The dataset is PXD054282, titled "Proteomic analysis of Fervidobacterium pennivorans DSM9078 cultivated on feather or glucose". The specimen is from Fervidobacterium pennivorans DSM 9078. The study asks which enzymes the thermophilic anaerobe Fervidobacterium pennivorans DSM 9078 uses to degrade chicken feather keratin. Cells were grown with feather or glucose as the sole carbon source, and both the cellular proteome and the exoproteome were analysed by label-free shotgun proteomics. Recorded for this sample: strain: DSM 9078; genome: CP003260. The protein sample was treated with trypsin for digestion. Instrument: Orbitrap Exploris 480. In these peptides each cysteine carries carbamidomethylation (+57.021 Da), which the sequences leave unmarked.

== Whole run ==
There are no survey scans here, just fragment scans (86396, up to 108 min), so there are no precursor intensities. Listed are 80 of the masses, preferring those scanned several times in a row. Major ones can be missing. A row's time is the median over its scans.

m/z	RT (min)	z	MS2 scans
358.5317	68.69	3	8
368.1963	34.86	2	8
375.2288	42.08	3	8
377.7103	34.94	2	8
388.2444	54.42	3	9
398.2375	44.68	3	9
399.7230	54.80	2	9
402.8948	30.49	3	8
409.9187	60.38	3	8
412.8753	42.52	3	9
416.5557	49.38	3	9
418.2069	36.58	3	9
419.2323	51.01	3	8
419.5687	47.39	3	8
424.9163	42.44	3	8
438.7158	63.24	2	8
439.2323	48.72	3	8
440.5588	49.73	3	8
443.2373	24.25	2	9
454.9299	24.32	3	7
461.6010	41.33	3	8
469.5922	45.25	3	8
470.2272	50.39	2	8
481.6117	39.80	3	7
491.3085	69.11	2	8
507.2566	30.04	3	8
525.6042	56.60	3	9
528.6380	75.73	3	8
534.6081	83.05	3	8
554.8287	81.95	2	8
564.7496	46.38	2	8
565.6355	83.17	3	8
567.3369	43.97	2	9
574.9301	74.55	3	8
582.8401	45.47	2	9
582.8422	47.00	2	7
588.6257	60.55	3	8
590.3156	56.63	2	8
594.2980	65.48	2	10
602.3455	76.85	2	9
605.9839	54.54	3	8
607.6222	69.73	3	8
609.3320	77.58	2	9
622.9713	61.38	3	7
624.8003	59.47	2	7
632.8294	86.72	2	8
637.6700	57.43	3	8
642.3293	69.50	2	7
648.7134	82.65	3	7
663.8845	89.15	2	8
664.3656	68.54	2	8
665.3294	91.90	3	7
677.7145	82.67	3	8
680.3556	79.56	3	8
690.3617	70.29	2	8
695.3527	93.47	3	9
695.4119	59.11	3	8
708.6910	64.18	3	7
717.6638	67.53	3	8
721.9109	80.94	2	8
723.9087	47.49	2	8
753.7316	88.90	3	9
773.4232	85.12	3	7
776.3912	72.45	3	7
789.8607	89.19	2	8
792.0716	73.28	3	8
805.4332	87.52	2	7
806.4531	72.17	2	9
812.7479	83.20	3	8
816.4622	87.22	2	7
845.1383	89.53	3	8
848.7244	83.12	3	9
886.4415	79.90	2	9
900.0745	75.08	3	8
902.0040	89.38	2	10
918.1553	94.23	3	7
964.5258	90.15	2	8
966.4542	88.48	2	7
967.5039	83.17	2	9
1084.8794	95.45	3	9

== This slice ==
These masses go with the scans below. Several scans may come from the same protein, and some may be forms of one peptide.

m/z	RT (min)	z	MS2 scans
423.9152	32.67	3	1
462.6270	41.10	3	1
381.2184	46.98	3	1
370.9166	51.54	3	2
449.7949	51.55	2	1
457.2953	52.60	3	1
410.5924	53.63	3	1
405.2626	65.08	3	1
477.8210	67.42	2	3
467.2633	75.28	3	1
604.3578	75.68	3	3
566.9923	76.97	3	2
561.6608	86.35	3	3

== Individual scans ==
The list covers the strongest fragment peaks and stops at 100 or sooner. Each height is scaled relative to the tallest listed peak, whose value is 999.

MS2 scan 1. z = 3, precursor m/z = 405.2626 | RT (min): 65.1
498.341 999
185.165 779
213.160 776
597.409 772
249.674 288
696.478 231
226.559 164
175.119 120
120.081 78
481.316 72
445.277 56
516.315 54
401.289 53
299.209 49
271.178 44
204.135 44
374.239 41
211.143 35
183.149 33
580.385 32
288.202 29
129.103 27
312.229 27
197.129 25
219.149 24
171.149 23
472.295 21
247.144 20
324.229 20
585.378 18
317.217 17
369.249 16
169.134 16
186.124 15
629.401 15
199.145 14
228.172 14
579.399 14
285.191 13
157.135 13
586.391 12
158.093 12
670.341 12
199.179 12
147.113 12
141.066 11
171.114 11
Interpretation: MKVLILAAGLGK - 90%
Protein: Bifunctional protein GlmU (glmU, H9UBV2)
Identified fragments: {"129.103": "y1-H2O", "147.113": "y1", "186.124": "y2-H2O", "204.135": "y2", "299.209": "y3-H2O", "317.217": "y3", "374.239": "y4", "445.277": "y5", "472.295": "b4", "516.315": "y6", "585.378": "b5", "629.401": "y7"}

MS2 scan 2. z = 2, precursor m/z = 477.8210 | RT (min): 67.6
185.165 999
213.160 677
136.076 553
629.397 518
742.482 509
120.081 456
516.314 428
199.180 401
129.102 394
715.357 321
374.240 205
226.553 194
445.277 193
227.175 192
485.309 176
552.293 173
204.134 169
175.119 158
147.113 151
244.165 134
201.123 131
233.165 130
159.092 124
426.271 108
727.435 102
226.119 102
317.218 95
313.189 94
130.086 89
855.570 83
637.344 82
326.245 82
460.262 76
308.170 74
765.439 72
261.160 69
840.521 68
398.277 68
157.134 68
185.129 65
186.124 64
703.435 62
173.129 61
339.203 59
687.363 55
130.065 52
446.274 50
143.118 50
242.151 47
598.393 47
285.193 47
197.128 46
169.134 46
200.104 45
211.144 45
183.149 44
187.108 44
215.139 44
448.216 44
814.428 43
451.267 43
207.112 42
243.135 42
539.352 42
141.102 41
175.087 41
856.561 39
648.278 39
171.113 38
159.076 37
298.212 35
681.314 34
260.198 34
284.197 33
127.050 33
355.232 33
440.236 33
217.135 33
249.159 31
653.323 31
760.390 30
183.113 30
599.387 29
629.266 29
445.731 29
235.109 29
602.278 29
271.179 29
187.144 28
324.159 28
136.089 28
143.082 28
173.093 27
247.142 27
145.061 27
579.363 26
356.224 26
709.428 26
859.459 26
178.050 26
Against scan 1, this peptide measures about 259.14 Da lighter. Recurring here: scan 1's y1, y2, y3, y4, y5, y6 and y7. Moved by the same mass: scan 1's b4 to 213.160 (b2 here), b5 to 326.245 (b3 here).
Interpretation: VLILAAGLGK - 99%
Protein: Bifunctional protein GlmU (glmU, H9UBV2)
Identified fragments: {"129.102": "y1-H2O", "130.086": "y1-NH3", "147.113": "y1", "185.165": "a2", "186.124": "y2-H2O", "187.108": "y2-NH3", "200.104": "internal AAG", "204.134": "y2", "213.160": "b2", "242.151": "internal AGL", "298.212": "internal ILA", "313.189": "internal LAAG", "317.218": "y3", "326.245": "b3", "374.240": "y4", "445.277": "y5", "516.314": "y6", "629.397": "y7", "742.482": "y8", "855.570": "y9"}
Looks chimeric with: ILELPQIK/2 at m/z 477.31, with b2 227.175, y2 260.198, y4 485.309, y5 598.393, y6 727.435, y7 840.521

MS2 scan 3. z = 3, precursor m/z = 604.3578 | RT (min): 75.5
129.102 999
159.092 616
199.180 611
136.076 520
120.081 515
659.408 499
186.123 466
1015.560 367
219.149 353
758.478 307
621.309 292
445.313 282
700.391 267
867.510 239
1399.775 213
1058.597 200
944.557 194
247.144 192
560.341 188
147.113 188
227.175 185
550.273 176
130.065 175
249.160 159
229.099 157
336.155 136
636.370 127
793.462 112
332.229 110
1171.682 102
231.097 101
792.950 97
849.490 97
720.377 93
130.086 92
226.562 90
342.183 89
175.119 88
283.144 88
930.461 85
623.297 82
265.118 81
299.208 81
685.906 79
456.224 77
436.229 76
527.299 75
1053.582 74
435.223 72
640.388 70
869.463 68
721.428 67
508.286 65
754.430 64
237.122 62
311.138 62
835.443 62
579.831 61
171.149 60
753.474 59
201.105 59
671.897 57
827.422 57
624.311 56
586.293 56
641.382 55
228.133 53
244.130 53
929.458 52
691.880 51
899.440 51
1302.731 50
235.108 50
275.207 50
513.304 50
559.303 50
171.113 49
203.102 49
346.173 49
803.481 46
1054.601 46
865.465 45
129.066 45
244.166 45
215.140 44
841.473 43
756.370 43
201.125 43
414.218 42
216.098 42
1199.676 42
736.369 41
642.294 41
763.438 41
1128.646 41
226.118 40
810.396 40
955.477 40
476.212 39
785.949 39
Interpretation: ILGKPMINWVVDLGKK - 99%
Protein: Bifunctional protein GlmU (glmU, H9UBV2)
Identified fragments: {"129.102": "y1-H2O", "130.086": "y1-NH3", "147.113": "y1", "159.092": "imm. W", "199.180": "a2", "227.175": "b2", "275.207": "y2", "299.208": "internal LGK", "332.229": "y3", "342.183": "internal PMI", "414.218": "internal GKPM", "445.313": "y4", "456.224": "internal PMIN", "527.299": "b9^2+", "560.341": "y5", "640.388": "b6", "659.408": "y6", "691.880": "y12-NH3^2+", "700.391": "y12^2+", "753.474": "b7", "758.478": "y7", "792.950": "y14^2+", "849.490": "y15^2+", "867.510": "b8", "944.557": "y8", "1053.582": "b9", "1058.597": "y9", "1171.682": "y10", "1302.731": "y11", "1399.775": "y12"}
Looks chimeric with: VFVTYAIPDKGINMLK/3 at m/z 603.67, with b2 247.144, y7 803.481, y9 1015.560, y10 1128.646, y11 1199.676

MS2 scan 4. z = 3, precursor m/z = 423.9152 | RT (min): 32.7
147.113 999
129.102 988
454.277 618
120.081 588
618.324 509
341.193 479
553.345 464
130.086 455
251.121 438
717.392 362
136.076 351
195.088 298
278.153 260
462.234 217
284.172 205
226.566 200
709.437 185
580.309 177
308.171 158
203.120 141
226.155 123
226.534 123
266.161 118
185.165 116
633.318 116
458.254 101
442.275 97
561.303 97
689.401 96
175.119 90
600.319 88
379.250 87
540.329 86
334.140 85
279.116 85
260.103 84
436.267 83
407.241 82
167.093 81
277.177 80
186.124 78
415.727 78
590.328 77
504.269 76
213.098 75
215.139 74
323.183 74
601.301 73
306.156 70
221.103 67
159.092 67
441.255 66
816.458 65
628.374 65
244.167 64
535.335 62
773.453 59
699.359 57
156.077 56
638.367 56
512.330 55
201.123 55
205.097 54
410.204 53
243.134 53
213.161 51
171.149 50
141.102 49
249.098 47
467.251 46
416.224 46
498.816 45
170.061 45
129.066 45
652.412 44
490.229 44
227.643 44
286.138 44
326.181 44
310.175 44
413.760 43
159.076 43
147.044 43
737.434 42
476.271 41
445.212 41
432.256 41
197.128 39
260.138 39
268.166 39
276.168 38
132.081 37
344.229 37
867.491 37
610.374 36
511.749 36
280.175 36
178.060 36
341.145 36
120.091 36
Interpretation: KFGEVGVVIGHK - 99%
Protein: Bifunctional protein GlmU (glmU, H9UBV2)
Identified fragments: {"120.081": "imm. F", "129.102": "y1-H2O", "130.086": "y1-NH3", "147.113": "y1", "167.093": "internal GH-CO", "185.165": "internal VI-CO", "195.088": "internal GH", "205.097": "internal FG", "213.161": "internal VI", "227.643": "y4^2+", "266.161": "y2-H2O", "276.168": "b2", "277.177": "y5^2+", "284.172": "y2", "286.138": "internal GEV", "308.171": "internal IGH", "323.183": "y3-H2O", "334.140": "internal FGE", "341.193": "y3", "407.241": "internal VIGH", "436.267": "y4-H2O", "445.212": "b4-NH3", "454.277": "y4", "462.234": "b4", "553.345": "y5", "561.303": "b5", "590.328": "a6", "600.319": "b6-H2O", "601.301": "b6-NH3", "618.324": "b6", "652.412": "y6", "689.401": "a7", "709.437": "y7", "717.392": "b7", "816.458": "b8"}

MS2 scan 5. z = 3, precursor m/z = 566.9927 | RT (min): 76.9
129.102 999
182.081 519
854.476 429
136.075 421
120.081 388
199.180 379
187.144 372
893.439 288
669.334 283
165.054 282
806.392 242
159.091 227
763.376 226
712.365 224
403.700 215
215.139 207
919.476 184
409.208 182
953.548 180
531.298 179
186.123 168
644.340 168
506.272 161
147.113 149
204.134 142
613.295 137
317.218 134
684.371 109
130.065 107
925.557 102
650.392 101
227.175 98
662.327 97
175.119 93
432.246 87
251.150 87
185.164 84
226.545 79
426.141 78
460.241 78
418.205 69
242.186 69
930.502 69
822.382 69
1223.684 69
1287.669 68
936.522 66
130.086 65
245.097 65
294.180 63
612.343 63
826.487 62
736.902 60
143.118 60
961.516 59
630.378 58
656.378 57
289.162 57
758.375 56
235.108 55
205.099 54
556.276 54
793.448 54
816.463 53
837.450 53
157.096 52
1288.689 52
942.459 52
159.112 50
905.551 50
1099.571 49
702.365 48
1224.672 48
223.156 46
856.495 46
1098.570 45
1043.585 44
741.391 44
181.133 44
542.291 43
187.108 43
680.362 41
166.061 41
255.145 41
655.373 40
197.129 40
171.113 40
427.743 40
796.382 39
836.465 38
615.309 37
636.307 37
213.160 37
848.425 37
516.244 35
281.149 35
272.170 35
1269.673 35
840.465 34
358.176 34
Compared with scan 3, the neutral mass is about 112.10 Da lighter. The peaks in common include scan 3's b2 and y1. Moved by the same mass, divided by the ion's charge: scan 3's y12 to 1287.669 (y11 here), y12^2+ to 644.340 (y11^2+ here), y14^2+ to 736.902 (y13^2+ here).
Interpretation: ILGKPM[Oxidation]INWVVDLGK - 99%
Protein: Bifunctional protein GlmU (glmU, H9UBV2)
Identified fragments: {"129.102": "y1-H2O", "130.086": "y1-NH3", "147.113": "y1", "159.091": "imm. W", "159.112": "y3^2+", "186.123": "y2-H2O", "187.108": "y2-NH3", "199.180": "a2", "204.134": "y2", "227.175": "b2", "317.218": "y3", "432.246": "y4", "612.343": "y11-CH4SO^2+", "630.378": "y6", "644.340": "y11^2+", "656.378": "b6", "736.902": "y13^2+", "816.463": "y7", "930.502": "y8", "1043.585": "y9", "1269.673": "y11-H2O", "1287.669": "y11"}
Looks chimeric with: GEKVQLVDFGTFEVK/3 at m/z 565.97, with b5 542.291, b6 655.373, y6 680.362, y8 942.459

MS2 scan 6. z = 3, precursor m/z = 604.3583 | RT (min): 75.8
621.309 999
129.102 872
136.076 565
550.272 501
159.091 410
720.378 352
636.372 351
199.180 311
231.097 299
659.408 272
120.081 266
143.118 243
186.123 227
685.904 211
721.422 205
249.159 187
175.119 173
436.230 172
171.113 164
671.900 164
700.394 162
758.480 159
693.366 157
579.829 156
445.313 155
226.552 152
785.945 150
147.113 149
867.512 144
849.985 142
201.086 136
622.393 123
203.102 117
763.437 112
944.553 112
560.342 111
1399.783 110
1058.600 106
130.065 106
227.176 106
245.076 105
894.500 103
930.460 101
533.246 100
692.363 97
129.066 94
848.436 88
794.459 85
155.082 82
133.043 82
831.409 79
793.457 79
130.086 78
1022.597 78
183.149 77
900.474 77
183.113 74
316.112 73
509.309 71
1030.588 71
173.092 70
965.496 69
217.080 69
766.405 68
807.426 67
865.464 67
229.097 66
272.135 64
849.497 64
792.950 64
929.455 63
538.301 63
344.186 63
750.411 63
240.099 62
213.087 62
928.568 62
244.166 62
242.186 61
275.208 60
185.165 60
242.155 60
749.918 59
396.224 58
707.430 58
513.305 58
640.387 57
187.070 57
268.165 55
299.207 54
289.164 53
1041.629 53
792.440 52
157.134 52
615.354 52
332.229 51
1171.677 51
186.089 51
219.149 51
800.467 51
The same precursor as scan 3 and at about the same time. Shared peaks include that scan's y7, y8, y9, y10, y12, y12^2+, y14^2+ and y15^2+.
Interpretation: ILGKPMINWVVDLGKK - 99%
Protein: Bifunctional protein GlmU (glmU, H9UBV2)
Identified fragments: {"129.102": "y1-H2O", "130.086": "y1-NH3", "147.113": "y1", "159.091": "imm. W", "199.180": "a2", "227.176": "b2", "275.208": "y2", "332.229": "y3", "445.313": "y4", "560.342": "y5", "640.387": "b6", "659.408": "y6", "700.394": "y12^2+", "758.480": "y7", "792.950": "y14^2+", "793.457": "y14^2+ 13C", "849.497": "y15^2+", "867.512": "b8", "944.553": "y8", "1058.600": "y9", "1171.677": "y10", "1399.783": "y12"}

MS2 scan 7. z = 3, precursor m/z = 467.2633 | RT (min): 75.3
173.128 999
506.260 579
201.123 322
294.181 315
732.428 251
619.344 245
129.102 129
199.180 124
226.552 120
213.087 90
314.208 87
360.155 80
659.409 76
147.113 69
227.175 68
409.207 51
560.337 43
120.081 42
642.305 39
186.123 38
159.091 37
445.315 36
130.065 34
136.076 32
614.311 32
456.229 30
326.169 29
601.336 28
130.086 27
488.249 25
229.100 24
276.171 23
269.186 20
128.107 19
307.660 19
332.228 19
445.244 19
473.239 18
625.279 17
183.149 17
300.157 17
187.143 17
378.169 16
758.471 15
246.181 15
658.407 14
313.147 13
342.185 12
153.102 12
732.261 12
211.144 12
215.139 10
Compared with scan 3, the neutral mass is about 411.28 Da lighter. Shared peaks include scan 3's y1, y3, y4, y5, y6 and y7. Shifted by that mass: that scan's b6 to 229.100 (b2 here), b7 to 342.185 (b3 here), b8 to 456.229 (b4 here), b9 to 642.305 (b5 here).
Interpretation: PMINWVVDLGKK - 90%
Protein: Bifunctional protein GlmU (glmU, H9UBV2)
Identified fragments: {"129.102": "y1-H2O", "130.086": "y1-NH3", "147.113": "y1", "159.091": "imm. W", "229.100": "b2", "332.228": "y3", "342.185": "b3", "445.315": "y4", "456.229": "b4", "560.337": "y5", "614.311": "a5", "625.279": "b5-NH3", "642.305": "b5", "659.409": "y6", "758.471": "y7"}

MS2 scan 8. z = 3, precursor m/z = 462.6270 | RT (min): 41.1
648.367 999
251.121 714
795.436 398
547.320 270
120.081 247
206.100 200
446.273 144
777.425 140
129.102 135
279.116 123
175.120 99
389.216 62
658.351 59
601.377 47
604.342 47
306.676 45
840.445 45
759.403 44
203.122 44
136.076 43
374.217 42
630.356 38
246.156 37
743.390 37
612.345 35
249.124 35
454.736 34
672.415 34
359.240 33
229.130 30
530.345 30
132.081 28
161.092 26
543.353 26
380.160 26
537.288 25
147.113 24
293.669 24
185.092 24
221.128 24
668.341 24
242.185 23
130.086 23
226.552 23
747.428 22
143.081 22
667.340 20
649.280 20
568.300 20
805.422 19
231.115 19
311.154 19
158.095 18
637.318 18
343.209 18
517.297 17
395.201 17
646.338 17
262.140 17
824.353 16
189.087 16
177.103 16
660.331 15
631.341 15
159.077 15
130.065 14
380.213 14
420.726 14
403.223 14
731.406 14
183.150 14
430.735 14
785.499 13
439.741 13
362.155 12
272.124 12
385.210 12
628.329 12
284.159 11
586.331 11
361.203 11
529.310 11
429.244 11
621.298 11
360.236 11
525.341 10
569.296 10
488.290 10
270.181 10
Interpretation: M[Oxidation]KVLILAAGLGKR - 90%
Protein: Bifunctional protein GlmU (glmU, H9UBV2)
Identified fragments: {"158.095": "y1-NH3", "175.120": "y1", "343.209": "y3-NH3", "360.236": "y3", "488.290": "b4", "530.345": "y5", "601.377": "b5", "672.415": "y7", "785.499": "b7"}

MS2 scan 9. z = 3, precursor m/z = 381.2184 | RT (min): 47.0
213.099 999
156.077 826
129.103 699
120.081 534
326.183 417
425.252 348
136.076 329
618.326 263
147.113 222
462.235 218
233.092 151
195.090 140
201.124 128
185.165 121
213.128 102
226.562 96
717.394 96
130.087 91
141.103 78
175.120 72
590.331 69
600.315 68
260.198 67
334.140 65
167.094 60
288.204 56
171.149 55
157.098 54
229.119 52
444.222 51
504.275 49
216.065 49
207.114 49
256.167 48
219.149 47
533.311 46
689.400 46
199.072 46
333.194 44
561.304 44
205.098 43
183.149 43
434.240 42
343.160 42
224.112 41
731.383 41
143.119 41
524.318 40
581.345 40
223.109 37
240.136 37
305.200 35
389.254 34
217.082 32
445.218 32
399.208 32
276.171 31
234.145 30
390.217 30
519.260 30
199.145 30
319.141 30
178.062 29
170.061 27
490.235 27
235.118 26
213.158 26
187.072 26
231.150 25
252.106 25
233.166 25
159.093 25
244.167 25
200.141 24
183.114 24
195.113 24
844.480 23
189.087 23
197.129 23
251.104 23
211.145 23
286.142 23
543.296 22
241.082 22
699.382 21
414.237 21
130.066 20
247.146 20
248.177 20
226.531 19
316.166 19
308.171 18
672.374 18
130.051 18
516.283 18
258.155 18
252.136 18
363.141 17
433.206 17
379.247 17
Against scan 4, this peptide measures about 128.09 Da lighter. Recurring here: scan 4's b2, b4, b5, b6 and b7. Moved by the same mass, divided by the ion's charge: that scan's y2 to 156.077 (y1 here), y3 to 213.099 (y2 here), y4 to 326.183 (y3 here), y5 to 425.252 (y4 here), y5^2+ to 213.128 (y4^2+ here).
Interpretation: KFGEVGVVIGH - 99%
Protein: Bifunctional protein GlmU (glmU, H9UBV2)
Identified fragments: {"120.081": "imm. F", "129.103": "internal VG-CO", "156.077": "y1", "157.098": "internal VG", "171.149": "internal VV-CO", "185.165": "internal VI-CO", "187.072": "internal GE", "195.090": "y2-H2O", "199.145": "internal VV", "201.124": "internal EV-CO", "205.098": "internal FG", "213.099": "y2", "213.128": "y4^2+", "213.158": "internal VI", "223.109": "b4-NH3^2+", "229.119": "internal EV", "248.177": "a2", "256.167": "internal VGV", "276.171": "b2", "286.142": "internal GEV", "305.200": "a3", "308.171": "y3-H2O", "316.166": "b3-NH3", "326.183": "y3", "333.194": "b3", "334.140": "internal FGE", "343.160": "internal GEVG", "425.252": "y4", "433.206": "internal FGEV", "434.240": "a4", "444.222": "b4-H2O", "462.235": "b4", "524.318": "y5", "533.311": "a5", "543.296": "b5-H2O", "561.304": "b5", "581.345": "y6", "590.331": "a6", "600.315": "b6-H2O", "618.326": "b6", "689.400": "a7", "699.382": "b7-H2O", "717.394": "b7"}

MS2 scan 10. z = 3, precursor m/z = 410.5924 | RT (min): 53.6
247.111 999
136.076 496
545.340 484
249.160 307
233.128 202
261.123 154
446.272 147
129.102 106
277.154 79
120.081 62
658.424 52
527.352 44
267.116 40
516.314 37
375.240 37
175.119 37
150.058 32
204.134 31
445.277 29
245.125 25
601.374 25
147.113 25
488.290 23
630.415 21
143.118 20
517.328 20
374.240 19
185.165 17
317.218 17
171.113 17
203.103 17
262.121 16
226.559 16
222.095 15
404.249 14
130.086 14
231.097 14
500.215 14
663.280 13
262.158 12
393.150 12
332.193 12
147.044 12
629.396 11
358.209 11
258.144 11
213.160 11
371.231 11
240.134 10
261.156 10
Against scan 1, the neutral mass is about 15.99 Da heavier. Shared peaks include that scan's y1, y2, y3, y4, y5, y6 and y7. Shifted by that mass: that scan's b4 to 488.290, b5 to 601.374.
Interpretation: M[Oxidation]KVLILAAGLGK - 90%
Protein: Bifunctional protein GlmU (glmU, H9UBV2)
Identified fragments: {"129.102": "y1-H2O", "130.086": "y1-NH3", "147.113": "y1", "204.134": "y2", "317.218": "y3", "374.240": "y4", "445.277": "y5", "488.290": "b4", "516.314": "y6", "601.374": "b5", "629.396": "y7"}

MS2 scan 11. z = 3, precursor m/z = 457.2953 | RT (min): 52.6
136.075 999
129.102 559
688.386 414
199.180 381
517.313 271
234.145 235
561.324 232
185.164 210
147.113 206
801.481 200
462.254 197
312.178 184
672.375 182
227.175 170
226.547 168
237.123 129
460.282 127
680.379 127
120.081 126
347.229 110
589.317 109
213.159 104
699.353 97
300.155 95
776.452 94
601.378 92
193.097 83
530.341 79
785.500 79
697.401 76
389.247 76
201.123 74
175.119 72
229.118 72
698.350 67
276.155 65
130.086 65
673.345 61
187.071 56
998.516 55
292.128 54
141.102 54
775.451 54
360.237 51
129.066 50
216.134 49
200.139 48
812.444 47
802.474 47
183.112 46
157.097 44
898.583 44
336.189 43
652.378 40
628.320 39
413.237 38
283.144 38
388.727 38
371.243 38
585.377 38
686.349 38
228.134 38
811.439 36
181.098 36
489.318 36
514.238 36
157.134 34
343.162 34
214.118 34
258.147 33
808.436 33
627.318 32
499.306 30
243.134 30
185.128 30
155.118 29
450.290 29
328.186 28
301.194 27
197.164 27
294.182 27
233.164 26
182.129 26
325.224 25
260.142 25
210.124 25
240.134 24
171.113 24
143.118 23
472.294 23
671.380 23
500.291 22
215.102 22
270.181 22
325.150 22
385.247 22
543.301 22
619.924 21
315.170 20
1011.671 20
Compared with scan 8, this peptide measures about 16.00 Da lighter. The peaks in common include that scan's y1, y3 and y5. Moved by the same mass: scan 8's b4 to 472.294, b5 to 585.377.
Interpretation: MKVLILAAGLGKR - 90%
Protein: Bifunctional protein GlmU (glmU, H9UBV2)
Identified fragments: {"175.119": "y1", "260.142": "b2", "301.194": "y6^2+", "360.237": "y3", "472.294": "b4", "530.341": "y5", "585.377": "b5", "601.378": "y6", "619.924": "y12^2+", "785.500": "y8", "898.583": "y9", "1011.671": "y10"}
Looks chimeric with: VIGVGEIAISDHR/3 at m/z 455.92, with b2 213.159, b3 270.181, y2 312.178, y4 514.238, y5 627.318, y7 811.439

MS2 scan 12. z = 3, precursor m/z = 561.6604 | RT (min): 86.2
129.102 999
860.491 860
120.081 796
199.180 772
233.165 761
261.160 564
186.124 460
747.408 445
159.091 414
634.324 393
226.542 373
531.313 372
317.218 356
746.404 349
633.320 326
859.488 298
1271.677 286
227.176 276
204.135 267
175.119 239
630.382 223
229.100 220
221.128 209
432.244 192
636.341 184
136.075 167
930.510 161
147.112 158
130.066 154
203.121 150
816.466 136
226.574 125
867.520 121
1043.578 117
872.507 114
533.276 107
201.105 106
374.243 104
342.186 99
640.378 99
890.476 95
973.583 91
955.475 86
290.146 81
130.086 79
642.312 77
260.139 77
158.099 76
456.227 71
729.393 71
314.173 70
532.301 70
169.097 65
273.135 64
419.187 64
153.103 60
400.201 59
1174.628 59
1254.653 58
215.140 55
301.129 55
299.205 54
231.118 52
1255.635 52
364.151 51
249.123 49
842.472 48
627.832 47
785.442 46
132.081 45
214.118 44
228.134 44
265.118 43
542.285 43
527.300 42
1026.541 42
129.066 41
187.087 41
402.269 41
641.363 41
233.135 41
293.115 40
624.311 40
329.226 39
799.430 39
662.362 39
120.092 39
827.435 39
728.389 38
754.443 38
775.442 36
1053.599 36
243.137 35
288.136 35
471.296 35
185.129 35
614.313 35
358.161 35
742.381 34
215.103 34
Relative to scan 5, this peptide measures about 16.00 Da lighter. The peaks in common include scan 5's y1, y2, y3, y4, y6, y7, y8 and y9. Shifted by that mass, divided by the ion's charge: scan 5's b6 to 640.378, y11 to 1271.677, y11^2+ to 636.341.
Interpretation: ILGKPMINWVVDLGK - 99%
Protein: Bifunctional protein GlmU (glmU, H9UBV2)
Identified fragments: {"129.102": "y1-H2O", "130.086": "y1-NH3", "147.112": "y1", "159.091": "imm. W", "186.124": "y2-H2O", "199.180": "a2", "204.135": "y2", "227.176": "b2", "299.205": "y3-H2O", "314.173": "internal VVD", "317.218": "y3", "342.186": "internal PMI", "432.244": "y4", "456.227": "internal PMIN", "527.300": "b9^2+", "531.313": "y5", "627.832": "y11-NH3^2+", "630.382": "y6", "636.341": "y11^2+", "640.378": "b6", "785.442": "y14^2+", "799.430": "y7-NH3", "816.466": "y7", "867.520": "b8", "930.510": "y8", "1043.578": "y9", "1053.599": "b9", "1174.628": "y10", "1254.653": "y11-NH3", "1271.677": "y11"}
Looks chimeric with: FLLLTLEDR/2 at m/z 560.32, with y1 175.119, b2 261.160, y2 290.146, b3 374.243, y3 419.187, y5 633.320, y6 746.404, y7 859.488

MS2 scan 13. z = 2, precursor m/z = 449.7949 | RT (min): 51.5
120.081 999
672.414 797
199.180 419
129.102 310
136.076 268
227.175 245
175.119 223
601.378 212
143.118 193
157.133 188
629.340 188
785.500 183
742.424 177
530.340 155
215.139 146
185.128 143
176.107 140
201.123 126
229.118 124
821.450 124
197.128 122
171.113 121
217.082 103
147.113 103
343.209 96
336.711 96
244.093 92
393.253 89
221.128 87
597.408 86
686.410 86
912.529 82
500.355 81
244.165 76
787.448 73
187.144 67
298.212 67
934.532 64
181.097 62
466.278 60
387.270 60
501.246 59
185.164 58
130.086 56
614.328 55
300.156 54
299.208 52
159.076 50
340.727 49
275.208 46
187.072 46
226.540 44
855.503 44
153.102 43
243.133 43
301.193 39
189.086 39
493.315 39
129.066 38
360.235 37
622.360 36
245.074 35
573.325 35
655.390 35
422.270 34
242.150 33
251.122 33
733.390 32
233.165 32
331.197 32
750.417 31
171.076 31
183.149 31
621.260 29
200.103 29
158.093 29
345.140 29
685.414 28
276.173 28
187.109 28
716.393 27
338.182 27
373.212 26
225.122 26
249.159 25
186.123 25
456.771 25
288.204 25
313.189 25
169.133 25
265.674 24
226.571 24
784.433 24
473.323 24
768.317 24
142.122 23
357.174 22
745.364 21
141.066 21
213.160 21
Relative to scan 11, the neutral mass is about 471.29 Da lighter. Shared peaks include that scan's y1, y3, y5, y6, y6^2+ and y8.
Interpretation: ILAAGLGKR - 99%
Protein: Bifunctional protein GlmU (glmU, H9UBV2)
Identified fragments: {"158.093": "y1-NH3", "175.119": "y1", "199.180": "a2", "200.103": "internal AAG", "227.175": "b2", "242.150": "internal AGL", "265.674": "y5^2+", "298.212": "b3", "299.208": "internal LGK", "301.193": "y6^2+", "313.189": "internal LAAG", "336.711": "y7^2+", "343.209": "y3-NH3", "360.235": "y3", "393.253": "y8^2+", "473.323": "y4", "530.340": "y5", "601.378": "y6", "655.390": "y7-NH3", "672.414": "y7", "785.500": "y8"}

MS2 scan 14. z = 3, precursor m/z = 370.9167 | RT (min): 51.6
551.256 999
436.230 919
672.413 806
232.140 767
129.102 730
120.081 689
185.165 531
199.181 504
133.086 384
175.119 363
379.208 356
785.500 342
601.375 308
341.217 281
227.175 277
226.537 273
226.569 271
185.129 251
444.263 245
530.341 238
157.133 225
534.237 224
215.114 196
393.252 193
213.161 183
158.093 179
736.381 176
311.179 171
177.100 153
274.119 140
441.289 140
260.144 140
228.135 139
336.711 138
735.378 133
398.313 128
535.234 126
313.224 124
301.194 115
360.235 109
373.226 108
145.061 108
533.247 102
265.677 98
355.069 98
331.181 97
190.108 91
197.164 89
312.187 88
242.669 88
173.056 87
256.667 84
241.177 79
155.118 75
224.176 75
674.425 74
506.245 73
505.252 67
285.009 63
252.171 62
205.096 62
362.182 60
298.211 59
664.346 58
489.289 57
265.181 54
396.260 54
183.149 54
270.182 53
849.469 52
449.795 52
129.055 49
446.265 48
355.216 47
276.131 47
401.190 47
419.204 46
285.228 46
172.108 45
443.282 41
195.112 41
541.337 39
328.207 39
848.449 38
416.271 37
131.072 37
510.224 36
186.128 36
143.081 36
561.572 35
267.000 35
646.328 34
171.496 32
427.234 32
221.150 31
Compared with scan 2, the neutral mass is about 156.10 Da heavier. The peaks in common include scan 2's b2. Moved by the same mass: scan 2's y2 to 360.235 (y3 here), y4 to 530.341 (y5 here), y5 to 601.375 (y6 here), y6 to 672.413 (y7 here), y7 to 785.500 (y8 here).
Interpretation: VLILAAGLGKR - 98%
Protein: Bifunctional protein GlmU (glmU, H9UBV2)
Identified fragments: {"158.093": "y1-NH3", "172.108": "y3-NH3^2+", "175.119": "y1", "185.165": "a2", "213.161": "b2", "228.135": "internal GLG", "265.677": "y5^2+", "298.211": "internal ILA", "301.194": "y6^2+", "336.711": "y7^2+", "360.235": "y3", "393.252": "y8^2+", "441.289": "y9-NH3^2+", "449.795": "y9^2+", "530.341": "y5", "601.375": "y6", "672.413": "y7", "785.500": "y8"}

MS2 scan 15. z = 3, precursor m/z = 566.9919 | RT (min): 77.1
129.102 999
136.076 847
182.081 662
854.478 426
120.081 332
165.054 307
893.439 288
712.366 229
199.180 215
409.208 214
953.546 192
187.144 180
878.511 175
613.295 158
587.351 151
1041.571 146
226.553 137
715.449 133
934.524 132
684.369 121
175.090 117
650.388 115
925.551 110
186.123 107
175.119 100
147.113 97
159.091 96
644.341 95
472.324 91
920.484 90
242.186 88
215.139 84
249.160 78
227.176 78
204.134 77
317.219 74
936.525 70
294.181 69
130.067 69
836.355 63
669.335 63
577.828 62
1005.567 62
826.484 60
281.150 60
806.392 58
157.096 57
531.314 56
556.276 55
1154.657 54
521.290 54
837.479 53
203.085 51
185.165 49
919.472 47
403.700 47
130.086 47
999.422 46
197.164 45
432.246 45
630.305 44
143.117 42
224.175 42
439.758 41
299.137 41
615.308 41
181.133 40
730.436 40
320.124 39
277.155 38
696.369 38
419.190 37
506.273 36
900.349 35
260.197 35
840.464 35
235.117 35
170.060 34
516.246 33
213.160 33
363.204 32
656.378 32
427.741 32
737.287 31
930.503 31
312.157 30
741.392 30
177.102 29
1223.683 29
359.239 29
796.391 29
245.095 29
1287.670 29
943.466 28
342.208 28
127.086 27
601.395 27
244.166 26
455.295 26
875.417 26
The same precursor as scan 5 and at about the same time. The peaks in common include scan 5's b6, y1, y2, y3, y4, y8, y11 and y11^2+.
Interpretation: ILGKPM[Oxidation]INWVVDLGK - 90%
Protein: Bifunctional protein GlmU (glmU, H9UBV2)
Identified fragments: {"129.102": "y1-H2O", "130.086": "y1-NH3", "147.113": "y1", "159.091": "imm. W", "186.123": "y2-H2O", "199.180": "a2", "204.134": "y2", "227.176": "b2", "317.219": "y3", "432.246": "y4", "531.314": "y5", "644.341": "y11^2+", "656.378": "b6", "930.503": "y8", "1223.683": "y11-CH4SO", "1287.670": "y11"}

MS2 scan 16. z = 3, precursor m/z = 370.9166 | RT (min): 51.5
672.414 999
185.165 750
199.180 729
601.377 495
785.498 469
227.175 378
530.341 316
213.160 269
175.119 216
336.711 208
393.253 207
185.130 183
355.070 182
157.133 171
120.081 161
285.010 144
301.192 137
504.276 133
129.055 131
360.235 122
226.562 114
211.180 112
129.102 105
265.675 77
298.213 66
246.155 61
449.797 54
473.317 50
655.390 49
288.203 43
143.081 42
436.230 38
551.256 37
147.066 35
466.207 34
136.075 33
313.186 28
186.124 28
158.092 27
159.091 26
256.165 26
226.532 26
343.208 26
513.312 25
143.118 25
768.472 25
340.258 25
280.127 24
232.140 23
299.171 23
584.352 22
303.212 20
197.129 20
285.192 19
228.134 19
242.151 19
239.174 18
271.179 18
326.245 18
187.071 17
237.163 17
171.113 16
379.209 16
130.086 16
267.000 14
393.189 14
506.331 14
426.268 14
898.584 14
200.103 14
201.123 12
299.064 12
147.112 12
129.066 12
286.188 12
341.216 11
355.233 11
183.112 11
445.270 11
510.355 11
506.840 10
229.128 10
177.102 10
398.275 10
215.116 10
The same precursor as scan 14 and at about the same time. The peaks in common include scan 14's y5^2+, y6, y6^2+, y7, y7^2+, y8, y8^2+ and y9^2+.
Interpretation: VLILAAGLGKR - 99%
Protein: Bifunctional protein GlmU (glmU, H9UBV2)
Identified fragments: {"129.066": "internal AG", "143.081": "internal AA", "143.118": "internal GL-CO", "157.133": "internal LA-CO", "158.092": "y1-NH3", "171.113": "internal GL", "175.119": "y1", "185.130": "internal LA", "185.165": "a2", "186.124": "internal GK", "199.180": "internal LI-CO", "200.103": "internal AAG", "213.160": "b2", "227.175": "internal LI", "228.134": "internal GLG", "237.163": "y4^2+", "242.151": "internal AGL", "256.165": "internal LAA", "265.675": "y5^2+", "286.188": "y2-NH3", "298.213": "internal ILA", "299.171": "internal AGLG", "301.192": "y6^2+", "303.212": "y2", "313.186": "internal LAAG", "326.245": "b3", "336.711": "y7^2+", "340.258": "internal LIL", "343.208": "y3-NH3", "360.235": "y3", "393.253": "y8^2+", "449.797": "y9^2+", "473.317": "y4", "513.312": "y5-NH3", "530.341": "y5", "584.352": "y6-NH3", "601.377": "y6", "655.390": "y7-NH3", "672.414": "y7", "768.472": "y8-NH3", "785.498": "y8", "898.584": "y9"}

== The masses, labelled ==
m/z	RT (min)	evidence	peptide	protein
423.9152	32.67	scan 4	KFGEVGVVIGHK	glmU
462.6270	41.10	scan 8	M[Oxidation]KVLILAAGLGKR	glmU
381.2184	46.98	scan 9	KFGEVGVVIGH	glmU
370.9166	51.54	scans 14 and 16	VLILAAGLGKR	glmU
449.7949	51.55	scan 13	ILAAGLGKR	glmU
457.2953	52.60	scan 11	MKVLILAAGLGKR	glmU
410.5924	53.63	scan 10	M[Oxidation]KVLILAAGLGK	glmU
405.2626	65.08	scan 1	MKVLILAAGLGK	glmU
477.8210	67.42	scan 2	VLILAAGLGK	glmU
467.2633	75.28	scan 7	PMINWVVDLGKK	glmU
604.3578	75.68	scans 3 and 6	ILGKPMINWVVDLGKK	glmU
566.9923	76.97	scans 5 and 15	ILGKPM[Oxidation]INWVVDLGK	glmU
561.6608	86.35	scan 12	ILGKPMINWVVDLGK	glmU

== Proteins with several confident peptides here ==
- Scans 1, 2, 3, 4, 5, 6, 7, 8, 9, 10, 11, 12, 13, 14, 15 and 16: 10 peptides of Bifunctional protein GlmU (glmU, H9UBV2). These scans cover residues 1-13 and 25-51 of its 452 residues.